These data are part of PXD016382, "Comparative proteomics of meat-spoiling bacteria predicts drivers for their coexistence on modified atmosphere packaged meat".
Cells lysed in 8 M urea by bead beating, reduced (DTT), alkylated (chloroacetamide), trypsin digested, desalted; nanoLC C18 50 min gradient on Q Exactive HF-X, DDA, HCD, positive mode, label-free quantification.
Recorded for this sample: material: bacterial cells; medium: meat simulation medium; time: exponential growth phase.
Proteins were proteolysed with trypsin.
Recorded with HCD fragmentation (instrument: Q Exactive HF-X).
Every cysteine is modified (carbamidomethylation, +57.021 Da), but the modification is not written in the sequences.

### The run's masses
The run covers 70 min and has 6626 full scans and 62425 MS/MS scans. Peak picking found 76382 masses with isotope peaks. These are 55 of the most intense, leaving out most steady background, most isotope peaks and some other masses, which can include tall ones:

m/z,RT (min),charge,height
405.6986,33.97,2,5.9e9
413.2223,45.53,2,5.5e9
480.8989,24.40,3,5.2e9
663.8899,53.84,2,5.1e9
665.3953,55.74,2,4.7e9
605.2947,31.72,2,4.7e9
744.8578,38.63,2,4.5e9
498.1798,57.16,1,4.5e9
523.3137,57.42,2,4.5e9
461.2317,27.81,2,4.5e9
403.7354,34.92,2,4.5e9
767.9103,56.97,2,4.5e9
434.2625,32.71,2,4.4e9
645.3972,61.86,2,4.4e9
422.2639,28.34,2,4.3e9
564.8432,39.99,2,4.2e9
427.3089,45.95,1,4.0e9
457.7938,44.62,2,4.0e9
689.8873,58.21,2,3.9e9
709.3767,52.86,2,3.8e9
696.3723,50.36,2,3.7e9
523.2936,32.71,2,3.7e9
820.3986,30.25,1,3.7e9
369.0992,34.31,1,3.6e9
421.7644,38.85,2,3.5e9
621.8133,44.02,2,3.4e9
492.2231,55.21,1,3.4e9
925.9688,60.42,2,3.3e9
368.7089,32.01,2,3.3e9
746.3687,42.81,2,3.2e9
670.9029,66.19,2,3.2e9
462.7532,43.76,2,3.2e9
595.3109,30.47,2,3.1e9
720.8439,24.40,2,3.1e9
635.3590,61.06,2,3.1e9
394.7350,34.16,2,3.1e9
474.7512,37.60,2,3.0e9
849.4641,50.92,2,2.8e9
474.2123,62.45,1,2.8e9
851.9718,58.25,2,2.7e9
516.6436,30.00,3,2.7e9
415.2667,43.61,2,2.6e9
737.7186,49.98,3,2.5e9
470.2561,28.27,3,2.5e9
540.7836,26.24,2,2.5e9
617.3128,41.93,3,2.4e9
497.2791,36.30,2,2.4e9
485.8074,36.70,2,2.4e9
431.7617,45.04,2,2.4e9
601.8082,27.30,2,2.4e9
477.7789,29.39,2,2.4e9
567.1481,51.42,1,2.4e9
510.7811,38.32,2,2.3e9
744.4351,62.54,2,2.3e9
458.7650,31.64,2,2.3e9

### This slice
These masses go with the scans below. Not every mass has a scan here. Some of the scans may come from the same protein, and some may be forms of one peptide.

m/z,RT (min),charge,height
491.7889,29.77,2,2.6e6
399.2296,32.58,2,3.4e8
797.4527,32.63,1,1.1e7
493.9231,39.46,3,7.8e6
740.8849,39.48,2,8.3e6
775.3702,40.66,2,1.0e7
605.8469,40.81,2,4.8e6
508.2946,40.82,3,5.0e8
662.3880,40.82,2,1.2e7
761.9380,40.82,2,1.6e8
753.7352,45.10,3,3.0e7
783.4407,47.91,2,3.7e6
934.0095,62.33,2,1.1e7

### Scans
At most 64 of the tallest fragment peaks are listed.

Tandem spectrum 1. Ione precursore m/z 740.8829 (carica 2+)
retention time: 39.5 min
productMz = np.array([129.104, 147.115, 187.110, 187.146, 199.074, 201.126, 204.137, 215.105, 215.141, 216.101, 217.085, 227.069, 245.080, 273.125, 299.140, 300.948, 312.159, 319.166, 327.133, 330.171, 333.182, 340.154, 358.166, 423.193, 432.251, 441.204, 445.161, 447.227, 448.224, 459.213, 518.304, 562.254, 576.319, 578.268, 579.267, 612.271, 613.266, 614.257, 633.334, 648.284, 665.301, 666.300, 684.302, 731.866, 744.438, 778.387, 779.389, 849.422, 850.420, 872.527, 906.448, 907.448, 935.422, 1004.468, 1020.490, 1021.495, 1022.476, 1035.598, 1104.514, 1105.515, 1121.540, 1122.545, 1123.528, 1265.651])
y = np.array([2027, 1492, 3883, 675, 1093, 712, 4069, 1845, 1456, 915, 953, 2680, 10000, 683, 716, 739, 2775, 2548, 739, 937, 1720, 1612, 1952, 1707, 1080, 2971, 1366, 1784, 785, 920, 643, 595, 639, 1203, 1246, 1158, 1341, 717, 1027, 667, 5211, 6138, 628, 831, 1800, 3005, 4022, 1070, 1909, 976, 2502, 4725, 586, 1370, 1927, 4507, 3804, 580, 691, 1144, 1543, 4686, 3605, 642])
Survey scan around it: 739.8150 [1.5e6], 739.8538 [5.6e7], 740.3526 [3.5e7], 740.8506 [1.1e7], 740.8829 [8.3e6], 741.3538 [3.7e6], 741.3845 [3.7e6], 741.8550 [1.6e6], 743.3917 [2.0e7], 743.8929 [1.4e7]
Matched peaks:
* 147.115 = y1
* 204.137 = y2
* 319.166 = y3
* 432.251 = y4
* 744.438 = y7
* 872.527 = y8
* 1035.598 = y9
* 518.304 = y9++
* 1265.651 = y11
* 633.334 = y11++
* 215.105 = b2
* 445.161 = b4
* 935.422 = b8
* 129.104 = y1-H2O
* 459.213 = b8-H2O++
* 187.110 = a2
* 731.866 = p-NH3++
Sequence: DVDDYKAQIIDGK as its M+1 isotope (99%)

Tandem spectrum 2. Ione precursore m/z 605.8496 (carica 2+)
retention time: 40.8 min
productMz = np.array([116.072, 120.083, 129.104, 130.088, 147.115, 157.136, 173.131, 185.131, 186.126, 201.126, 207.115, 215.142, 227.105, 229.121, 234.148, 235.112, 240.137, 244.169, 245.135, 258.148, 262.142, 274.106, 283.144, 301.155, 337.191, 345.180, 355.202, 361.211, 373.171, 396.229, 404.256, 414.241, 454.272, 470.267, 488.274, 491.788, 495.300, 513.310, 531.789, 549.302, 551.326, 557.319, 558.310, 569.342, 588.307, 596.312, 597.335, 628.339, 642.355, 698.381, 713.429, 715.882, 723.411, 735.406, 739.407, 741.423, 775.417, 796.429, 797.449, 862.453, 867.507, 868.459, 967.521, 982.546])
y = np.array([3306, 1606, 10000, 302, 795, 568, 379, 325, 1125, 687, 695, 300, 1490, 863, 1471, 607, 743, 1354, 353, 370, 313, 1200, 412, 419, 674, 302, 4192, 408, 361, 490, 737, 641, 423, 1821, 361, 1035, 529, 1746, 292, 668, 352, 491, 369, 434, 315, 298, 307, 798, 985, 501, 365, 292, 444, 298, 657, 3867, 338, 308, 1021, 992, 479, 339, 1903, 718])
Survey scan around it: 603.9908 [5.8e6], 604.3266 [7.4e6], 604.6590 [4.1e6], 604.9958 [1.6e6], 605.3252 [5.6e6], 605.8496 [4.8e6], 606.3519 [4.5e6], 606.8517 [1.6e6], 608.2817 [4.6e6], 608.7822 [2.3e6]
Matched peaks:
* 116.072 = y1
* 244.169 = y2
* 470.267 = y4
* 569.342 = y5
* 698.381 = y6
* 797.449 = y7
* 491.788 = y9++
* 549.302 = y10++
* 229.121 = b2
* 414.241 = b4
* 513.310 = b5
* 642.355 = b6
* 741.423 = b7
* 967.521 = b9
* 355.202 = y3-H2O
* 551.326 = y5-H2O
* 454.272 = y8-H2O++
* 396.229 = b4-H2O
* 495.300 = b5-H2O
* 723.411 = b7-H2O
* 201.126 = a2
* 258.148 = a3
* 713.429 = a7
* 597.335 = p-NH3++
* 186.126 = int. GK
* 227.105 = int. PE
* 301.155 = int. DGK
Sequence: IDGKVEVPEKP (99%)

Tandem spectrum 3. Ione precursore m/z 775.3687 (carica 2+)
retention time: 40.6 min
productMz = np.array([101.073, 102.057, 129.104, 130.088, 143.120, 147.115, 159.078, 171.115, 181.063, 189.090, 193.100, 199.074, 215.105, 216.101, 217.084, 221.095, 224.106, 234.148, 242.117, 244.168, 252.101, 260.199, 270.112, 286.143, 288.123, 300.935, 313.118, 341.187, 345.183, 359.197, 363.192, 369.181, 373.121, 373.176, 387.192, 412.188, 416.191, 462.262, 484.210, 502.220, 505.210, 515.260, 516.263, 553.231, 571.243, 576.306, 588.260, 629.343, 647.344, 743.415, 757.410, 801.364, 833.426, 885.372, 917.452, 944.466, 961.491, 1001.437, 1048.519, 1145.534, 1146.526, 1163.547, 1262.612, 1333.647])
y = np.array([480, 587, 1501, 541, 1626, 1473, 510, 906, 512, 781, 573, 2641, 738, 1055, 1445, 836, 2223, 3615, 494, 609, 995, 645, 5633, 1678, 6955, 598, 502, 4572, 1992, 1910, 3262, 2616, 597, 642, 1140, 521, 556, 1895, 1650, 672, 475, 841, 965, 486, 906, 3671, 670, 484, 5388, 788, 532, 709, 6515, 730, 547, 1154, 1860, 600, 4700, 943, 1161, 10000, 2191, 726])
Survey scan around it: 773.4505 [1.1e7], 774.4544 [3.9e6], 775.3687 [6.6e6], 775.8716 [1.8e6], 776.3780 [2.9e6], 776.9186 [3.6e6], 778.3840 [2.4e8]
Matched peaks: no assignments
Sequence: unidentified

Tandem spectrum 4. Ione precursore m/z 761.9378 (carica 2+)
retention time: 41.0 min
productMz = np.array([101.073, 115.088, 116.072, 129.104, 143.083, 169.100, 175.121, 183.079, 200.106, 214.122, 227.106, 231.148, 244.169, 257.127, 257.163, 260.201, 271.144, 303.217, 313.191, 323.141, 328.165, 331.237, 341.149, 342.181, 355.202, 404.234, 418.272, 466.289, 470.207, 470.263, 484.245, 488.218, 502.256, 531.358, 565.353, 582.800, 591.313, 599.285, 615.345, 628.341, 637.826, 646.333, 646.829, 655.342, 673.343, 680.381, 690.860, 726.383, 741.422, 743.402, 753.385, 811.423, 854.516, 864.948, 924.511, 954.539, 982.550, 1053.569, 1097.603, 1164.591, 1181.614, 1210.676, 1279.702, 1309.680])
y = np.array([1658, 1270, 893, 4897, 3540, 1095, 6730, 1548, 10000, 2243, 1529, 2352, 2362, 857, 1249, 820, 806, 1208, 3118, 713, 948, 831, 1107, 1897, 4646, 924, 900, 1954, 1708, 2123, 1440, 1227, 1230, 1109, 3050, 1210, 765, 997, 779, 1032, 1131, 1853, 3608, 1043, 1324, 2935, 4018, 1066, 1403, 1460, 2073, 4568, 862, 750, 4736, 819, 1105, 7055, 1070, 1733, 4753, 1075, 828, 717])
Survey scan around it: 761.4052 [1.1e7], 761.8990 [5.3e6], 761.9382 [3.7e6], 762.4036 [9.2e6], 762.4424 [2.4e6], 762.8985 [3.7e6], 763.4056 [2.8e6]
Compared with scan 2, the neutral mass is about 312.18 Da heavier. The two peak together, so the shorter may have broken off the longer in the ion source. Shared peaks include scan 2's y1, y2 and y4. Moved by the same mass: scan 2's b6 to 954.539 (b9 here), b9 to 1279.702 (b12 here).
Matched peaks:
* 116.072 = y1
* 244.169 = y2
* 470.263 = y4
* 1097.603 = y10
* 1210.676 = y11
* 200.106 = b2
* 313.191 = b3
* 954.539 = b9
* 1279.702 = b12
* 355.202 = y3-H2O
* 183.079 = b2-NH3
* 101.073 = imm(Q)
Sequence: AQIIDGKVEVPEKP (99%)
Probable co-eluting peptide: AAAQQELMDVYKR (2+), giving b2 143.083, y1 175.121, b3 214.122, y2 303.217, b4 342.181, y4 565.353, b6 599.285, y5 680.381, y6 811.423, y7 924.511, y9 1181.614, y10 1309.680

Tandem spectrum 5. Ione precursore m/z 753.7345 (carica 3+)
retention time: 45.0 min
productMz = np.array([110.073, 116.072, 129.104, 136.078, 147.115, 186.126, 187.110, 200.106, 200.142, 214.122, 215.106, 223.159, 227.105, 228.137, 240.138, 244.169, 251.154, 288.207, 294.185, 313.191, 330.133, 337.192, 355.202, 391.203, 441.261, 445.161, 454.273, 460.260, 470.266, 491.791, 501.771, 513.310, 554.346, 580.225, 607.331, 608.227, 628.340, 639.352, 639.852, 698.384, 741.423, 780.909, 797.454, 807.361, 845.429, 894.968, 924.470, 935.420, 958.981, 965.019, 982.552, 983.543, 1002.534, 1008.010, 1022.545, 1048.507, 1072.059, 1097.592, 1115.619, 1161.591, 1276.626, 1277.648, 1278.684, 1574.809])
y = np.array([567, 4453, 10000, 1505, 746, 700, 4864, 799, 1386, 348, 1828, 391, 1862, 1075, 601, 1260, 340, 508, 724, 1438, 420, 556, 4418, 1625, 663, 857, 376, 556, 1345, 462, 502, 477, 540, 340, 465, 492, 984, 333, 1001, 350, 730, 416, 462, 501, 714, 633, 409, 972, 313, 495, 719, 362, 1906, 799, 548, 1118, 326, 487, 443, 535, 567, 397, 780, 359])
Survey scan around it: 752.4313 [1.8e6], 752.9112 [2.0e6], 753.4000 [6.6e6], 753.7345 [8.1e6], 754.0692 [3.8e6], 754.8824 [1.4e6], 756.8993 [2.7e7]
Matched peaks:
* 116.072 = y1
* 244.169 = y2
* 187.110 = y3++
* 470.266 = y4
* 698.384 = y6
* 797.454 = y7
* 491.791 = y9++
* 1097.592 = y10
* 965.019 = y17++
* 1022.545 = y18++
* 215.106 = b2
* 330.133 = b3
* 445.161 = b4
* 608.227 = b5
* 807.361 = b7
* 935.420 = b8
* 1048.507 = b9
* 1161.591 = b10
* 1276.626 = b11
* 780.909 = b14++
* 845.429 = b15++
* 894.968 = b16++
* 1008.010 = b18++
* 1072.059 = b19++
* 355.202 = y3-H2O
* 454.273 = y8-H2O++
* 186.126 = int. GK
* 200.106 = int. AQ
* 200.142 = int. KA
* 227.105 = int. PE
* 313.191 = int. AQI
* 136.078 = imm(Y)
Sequence: DVDDYKAQIIDGKVEVPEKP as its M+1 isotope (99%)

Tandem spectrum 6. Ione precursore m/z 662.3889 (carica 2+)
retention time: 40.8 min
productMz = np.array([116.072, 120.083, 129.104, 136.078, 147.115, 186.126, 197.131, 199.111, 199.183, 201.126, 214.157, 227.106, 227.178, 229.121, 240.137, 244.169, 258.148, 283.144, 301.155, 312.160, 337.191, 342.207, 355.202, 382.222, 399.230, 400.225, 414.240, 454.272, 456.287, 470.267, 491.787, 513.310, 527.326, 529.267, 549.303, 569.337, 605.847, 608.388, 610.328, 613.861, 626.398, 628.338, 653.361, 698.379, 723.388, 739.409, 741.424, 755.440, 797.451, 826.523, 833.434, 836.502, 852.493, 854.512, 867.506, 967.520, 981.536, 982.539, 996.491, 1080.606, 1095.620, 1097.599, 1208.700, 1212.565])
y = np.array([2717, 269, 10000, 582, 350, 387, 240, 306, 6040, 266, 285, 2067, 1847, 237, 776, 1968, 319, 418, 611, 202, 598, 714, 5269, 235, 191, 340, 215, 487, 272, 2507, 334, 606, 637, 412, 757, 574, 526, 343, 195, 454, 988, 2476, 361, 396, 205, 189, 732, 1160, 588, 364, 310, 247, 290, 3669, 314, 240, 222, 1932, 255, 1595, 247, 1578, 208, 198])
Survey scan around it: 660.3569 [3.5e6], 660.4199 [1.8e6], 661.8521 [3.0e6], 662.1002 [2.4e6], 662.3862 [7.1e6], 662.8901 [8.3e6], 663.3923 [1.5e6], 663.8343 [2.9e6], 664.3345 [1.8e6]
Against scan 2, the neutral mass is about 113.08 Da heavier. The two peak together, so the shorter may have broken off the longer in the ion source. Shared peaks include that scan's y1, y2, y4, y5, y6, y7, y9++ and y10++. Moved by the same mass: scan 2's b2 to 342.207 (b3 here), b4 to 527.326 (b5 here), b5 to 626.398 (b6 here), b6 to 755.440 (b7 here), b7 to 854.512 (b8 here).
Matched peaks:
* 116.072 = y1
* 244.169 = y2
* 470.267 = y4
* 569.337 = y5
* 698.379 = y6
* 797.451 = y7
* 491.787 = y9++
* 1097.599 = y10
* 549.303 = y10++
* 605.847 = y11++
* 227.178 = b2
* 342.207 = b3
* 399.230 = b4
* 527.326 = b5
* 626.398 = b6
* 755.440 = b7
* 854.512 = b8
* 1080.606 = b10
* 1208.700 = b11
* 355.202 = y3-H2O
* 454.272 = y8-H2O++
* 608.388 = b6-H2O
* 836.502 = b8-H2O
* 199.183 = a2
* 186.126 = int. GK
* 197.131 = int. VP
* 199.111 = int. PE-CO
* 201.126 = int. ID-CO
* 227.106 = int. PE
* 229.121 = int. ID
* 240.137 = int. EK-H2O
* 258.148 = int. EK
* 301.155 = int. DGK
* 400.225 = int. DGKV
* 414.240 = int. IDGK
* 456.287 = int. KVEV
Sequence: IIDGKVEVPEKP (99%)

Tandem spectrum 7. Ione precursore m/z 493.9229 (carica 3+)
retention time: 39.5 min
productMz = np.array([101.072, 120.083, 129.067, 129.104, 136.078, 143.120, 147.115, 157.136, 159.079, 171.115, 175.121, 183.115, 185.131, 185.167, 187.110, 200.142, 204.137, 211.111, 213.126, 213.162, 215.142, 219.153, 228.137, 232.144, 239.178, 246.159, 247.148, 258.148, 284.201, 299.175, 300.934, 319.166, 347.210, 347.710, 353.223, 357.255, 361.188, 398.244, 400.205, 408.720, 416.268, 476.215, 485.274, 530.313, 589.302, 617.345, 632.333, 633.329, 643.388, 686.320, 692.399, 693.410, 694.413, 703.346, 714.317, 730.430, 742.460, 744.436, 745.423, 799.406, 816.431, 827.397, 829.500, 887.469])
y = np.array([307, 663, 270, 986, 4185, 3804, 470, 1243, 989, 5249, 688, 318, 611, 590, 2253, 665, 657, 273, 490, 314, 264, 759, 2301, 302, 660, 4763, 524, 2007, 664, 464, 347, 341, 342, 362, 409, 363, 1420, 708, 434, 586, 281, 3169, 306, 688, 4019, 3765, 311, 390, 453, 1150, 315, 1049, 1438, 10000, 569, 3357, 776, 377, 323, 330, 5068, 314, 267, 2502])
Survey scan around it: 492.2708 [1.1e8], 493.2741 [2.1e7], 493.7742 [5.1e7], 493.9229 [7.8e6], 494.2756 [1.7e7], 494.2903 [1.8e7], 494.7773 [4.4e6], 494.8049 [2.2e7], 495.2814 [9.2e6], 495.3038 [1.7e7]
Matched peaks:
* 147.115 = y1
* 204.137 = y2
* 319.166 = y3
* 744.436 = y7
* 633.329 = y11++
* 129.104 = y1-H2O
* 187.110 = a2
* 101.072 = imm(Q)
* 136.078 = imm(Y)
Sequence: DVDDYKAQIIDGK (90%)
Probable co-eluting peptide: VAINIDDAR (2+), giving b2 171.115, y1 175.121, y2 246.159, b3 284.201, y3 361.188, b4 398.244, y4 476.215, y5 589.302, y6 703.346, y7 816.431, y8 887.469

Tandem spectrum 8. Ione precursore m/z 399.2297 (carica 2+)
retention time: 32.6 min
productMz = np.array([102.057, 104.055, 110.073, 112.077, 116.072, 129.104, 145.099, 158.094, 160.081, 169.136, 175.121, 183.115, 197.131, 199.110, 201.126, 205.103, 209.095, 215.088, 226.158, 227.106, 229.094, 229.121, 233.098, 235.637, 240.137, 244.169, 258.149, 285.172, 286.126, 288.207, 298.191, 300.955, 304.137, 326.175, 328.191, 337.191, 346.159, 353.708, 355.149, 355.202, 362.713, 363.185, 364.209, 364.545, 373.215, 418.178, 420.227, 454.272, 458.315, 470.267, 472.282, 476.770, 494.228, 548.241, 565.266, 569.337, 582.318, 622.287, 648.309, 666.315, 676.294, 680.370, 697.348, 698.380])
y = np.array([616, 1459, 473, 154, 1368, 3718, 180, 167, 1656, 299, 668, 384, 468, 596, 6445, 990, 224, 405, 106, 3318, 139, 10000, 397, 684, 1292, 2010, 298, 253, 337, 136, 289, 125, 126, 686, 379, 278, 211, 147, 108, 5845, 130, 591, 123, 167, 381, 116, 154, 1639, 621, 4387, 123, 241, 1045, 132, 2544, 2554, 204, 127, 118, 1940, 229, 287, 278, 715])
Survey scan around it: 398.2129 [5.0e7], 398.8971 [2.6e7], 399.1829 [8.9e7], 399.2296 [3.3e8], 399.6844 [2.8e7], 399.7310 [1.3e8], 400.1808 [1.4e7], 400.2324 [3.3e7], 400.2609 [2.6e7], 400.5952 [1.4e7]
Relative to scan 2, the neutral mass is about 413.24 Da lighter. Shared peaks include scan 2's y1, y2, y4, y5 and y6. Shifted by that mass, divided by the ion's charge: that scan's b6 to 229.121 (b2 here), b7 to 328.191 (b3 here), y9++ to 285.172 (y5++ here).
Matched peaks:
* 116.072 = y1
* 244.169 = y2
* 373.215 = y3
* 470.267 = y4
* 235.637 = y4++
* 569.337 = y5
* 285.172 = y5++
* 698.380 = y6
* 229.121 = b2
* 328.191 = b3
* 226.158 = y2-H2O
* 355.202 = y3-H2O
* 680.370 = y6-H2O
* 201.126 = a2
* 169.136 = int. VP-CO
* 197.131 = int. VP
* 199.110 = int. PE-CO
* 209.095 = int. PE-H2O
* 227.106 = int. PE
* 240.137 = int. EK-H2O
* 258.149 = int. EK
* 326.175 = int. EVP
* 454.272 = int. VPEK
* 102.057 = imm(E)
Sequence: VEVPEKP (98%)
Probable co-eluting peptide: MTAMGMR (2+), giving y1 175.121, b2 233.098, b3 304.137, y3 363.185, y4 494.228, y5 565.266, y6 666.315

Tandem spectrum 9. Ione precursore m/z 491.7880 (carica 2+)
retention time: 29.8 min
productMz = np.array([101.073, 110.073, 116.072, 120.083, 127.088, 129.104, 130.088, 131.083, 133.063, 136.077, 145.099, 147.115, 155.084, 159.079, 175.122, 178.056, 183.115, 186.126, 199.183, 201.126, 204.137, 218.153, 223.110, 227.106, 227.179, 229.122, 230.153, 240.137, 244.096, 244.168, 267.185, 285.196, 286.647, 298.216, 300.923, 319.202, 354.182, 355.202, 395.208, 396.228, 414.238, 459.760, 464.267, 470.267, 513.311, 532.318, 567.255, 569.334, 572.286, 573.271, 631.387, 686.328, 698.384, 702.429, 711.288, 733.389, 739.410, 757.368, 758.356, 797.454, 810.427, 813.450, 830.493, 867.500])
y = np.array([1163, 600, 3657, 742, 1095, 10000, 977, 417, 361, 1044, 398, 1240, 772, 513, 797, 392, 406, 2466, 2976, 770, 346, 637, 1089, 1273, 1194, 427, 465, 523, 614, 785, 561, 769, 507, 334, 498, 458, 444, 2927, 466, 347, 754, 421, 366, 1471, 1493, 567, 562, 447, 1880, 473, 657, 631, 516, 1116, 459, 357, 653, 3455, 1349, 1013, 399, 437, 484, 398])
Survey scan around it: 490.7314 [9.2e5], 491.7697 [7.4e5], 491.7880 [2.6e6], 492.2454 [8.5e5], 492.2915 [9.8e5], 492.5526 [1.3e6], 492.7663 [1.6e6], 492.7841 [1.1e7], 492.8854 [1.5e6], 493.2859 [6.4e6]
Against scan 8, this peptide measures about 185.12 Da heavier. The peaks in common include that scan's y1, y2, y4, y5 and y6. Shifted by that mass: scan 8's b2 to 414.238 (b4 here), b3 to 513.311 (b5 here).
Matched peaks:
* 116.072 = y1
* 244.168 = y2
* 470.267 = y4
* 569.334 = y5
* 698.384 = y6
* 797.454 = y7
* 186.126 = b2
* 285.196 = b3
* 414.238 = b4
* 513.311 = b5
* 739.410 = b7
* 867.500 = b8
* 355.202 = y3-H2O
* 267.185 = b3-H2O
* 396.228 = b4-H2O
Sequence: GKVEVPEKP (99%)

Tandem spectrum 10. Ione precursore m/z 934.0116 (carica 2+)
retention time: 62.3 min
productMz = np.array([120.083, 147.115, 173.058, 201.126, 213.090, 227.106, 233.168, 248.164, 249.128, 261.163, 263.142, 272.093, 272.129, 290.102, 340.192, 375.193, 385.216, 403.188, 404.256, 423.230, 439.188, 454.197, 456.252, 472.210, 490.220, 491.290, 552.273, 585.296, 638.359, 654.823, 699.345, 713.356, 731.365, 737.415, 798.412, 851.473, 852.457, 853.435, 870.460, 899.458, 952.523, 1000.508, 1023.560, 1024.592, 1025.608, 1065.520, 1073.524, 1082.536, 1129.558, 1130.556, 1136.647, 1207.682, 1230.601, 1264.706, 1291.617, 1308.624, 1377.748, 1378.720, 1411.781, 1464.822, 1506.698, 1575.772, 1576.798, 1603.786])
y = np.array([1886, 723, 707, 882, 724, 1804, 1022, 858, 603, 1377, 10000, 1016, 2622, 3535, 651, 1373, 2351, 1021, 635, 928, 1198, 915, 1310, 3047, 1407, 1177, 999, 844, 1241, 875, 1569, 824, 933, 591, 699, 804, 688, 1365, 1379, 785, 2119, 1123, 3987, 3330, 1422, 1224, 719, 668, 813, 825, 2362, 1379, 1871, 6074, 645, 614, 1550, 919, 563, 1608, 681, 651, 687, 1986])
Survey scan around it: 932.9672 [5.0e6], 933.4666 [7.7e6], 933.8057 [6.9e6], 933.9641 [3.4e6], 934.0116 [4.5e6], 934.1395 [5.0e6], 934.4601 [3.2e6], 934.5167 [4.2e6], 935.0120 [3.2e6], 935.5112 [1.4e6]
Matched peaks:
* 147.115 = y1
* 248.164 = y2
* 404.256 = y4
* 491.290 = y5
* 638.359 = y6
* 851.473 = y8
* 952.523 = y9
* 1023.560 = y10
* 1136.647 = y11
* 1207.682 = y12
* 1264.706 = y13
* 1464.822 = y15
* 290.102 = b3
* 403.188 = b4
* 490.220 = b5
* 731.365 = b8
* 272.093 = b3-H2O
* 472.210 = b5-H2O
* 585.296 = b6-H2O
* 713.356 = b8-H2O
* 375.193 = a4
* 201.126 = int. IS
* 120.083 = imm(F)
Sequence: SSDISIGAIATNVFSGVTK (99%)
Probable co-eluting peptide: QGTTVHFVPDPEIFTETTVFEFEK (3+), giving y3 423.230, y4 552.273, y5 699.345, y6 798.412, b8 870.460, y7 899.458, y8 1000.508, b10 1082.536, y9 1129.558, y10 1230.601

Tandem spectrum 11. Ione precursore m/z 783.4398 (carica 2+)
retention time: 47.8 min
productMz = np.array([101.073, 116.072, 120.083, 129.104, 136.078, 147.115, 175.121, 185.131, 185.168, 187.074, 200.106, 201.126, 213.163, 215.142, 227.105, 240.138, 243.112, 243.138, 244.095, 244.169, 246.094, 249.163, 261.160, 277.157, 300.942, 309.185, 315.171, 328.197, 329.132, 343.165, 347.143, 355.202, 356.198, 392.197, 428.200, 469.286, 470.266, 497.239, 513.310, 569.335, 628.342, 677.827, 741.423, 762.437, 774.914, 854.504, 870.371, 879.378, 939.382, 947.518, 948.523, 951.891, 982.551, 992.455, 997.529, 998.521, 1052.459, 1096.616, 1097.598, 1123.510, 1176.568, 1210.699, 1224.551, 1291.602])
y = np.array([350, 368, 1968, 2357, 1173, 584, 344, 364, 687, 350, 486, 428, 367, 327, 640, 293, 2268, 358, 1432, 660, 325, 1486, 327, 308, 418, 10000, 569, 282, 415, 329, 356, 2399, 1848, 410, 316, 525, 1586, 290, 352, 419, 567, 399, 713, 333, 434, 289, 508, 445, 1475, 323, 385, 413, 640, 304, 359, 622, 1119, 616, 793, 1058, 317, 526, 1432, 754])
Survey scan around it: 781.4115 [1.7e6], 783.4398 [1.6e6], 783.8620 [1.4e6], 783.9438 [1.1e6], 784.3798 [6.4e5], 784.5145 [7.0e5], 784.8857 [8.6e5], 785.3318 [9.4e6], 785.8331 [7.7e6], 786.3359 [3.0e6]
Compared with scan 4, the neutral mass is about 43.00 Da heavier. Recurring here: that scan's y1, y2, y4 and y10. Shifted by that mass: that scan's b2 to 243.112, b3 to 356.198.
Matched peaks:
* 116.072 = y1
* 244.169 = y2
* 470.266 = y4
* 569.335 = y5
* 1097.598 = y10
* 243.112 = b2
* 356.198 = b3
* 469.286 = b4
* 1096.616 = b10
* 355.202 = y3-H2O
* 328.197 = a3
* 101.073 = imm(Q)
Sequence: (carb)-AQIIDGKVEVPEKP (90%)

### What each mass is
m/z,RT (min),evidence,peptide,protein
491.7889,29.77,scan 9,GKVEVPEKP,BMP family protein (A0AAW9JUP6)
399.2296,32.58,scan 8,VEVPEKP,BMP family protein (A0AAW9JUP6)
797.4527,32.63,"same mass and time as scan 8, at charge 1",VEVPEKP,BMP family protein (A0AAW9JUP6)
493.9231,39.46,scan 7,DVDDYKAQIIDGK,BMP family protein (A0AAW9JUP6)
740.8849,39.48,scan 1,DVDDYKAQIIDGK as its M+1 isotope,BMP family protein (A0AAW9JUP6)
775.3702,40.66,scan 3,unknown,-
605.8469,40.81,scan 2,IDGKVEVPEKP,BMP family protein (A0AAW9JUP6)
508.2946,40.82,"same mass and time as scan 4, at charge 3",AQIIDGKVEVPEKP,BMP family protein (A0AAW9JUP6)
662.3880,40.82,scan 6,IIDGKVEVPEKP,BMP family protein (A0AAW9JUP6)
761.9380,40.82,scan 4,AQIIDGKVEVPEKP,BMP family protein (A0AAW9JUP6)
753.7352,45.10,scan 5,DVDDYKAQIIDGKVEVPEKP as its M+1 isotope,BMP family protein (A0AAW9JUP6)
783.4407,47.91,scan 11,(carb)-AQIIDGKVEVPEKP,BMP family protein (A0AAW9JUP6)
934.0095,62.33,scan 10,SSDISIGAIATNVFSGVTK,AI-2E family transporter (A0AAW9JPD7)

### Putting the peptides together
- Scans 1, 2, 4, 5, 6, 7, 8, 9 and 11: 7 peptides of BMP family protein (RAK27_06530, A0AAW9JUP6). These scans cover residues 331-350 of its 350 residues.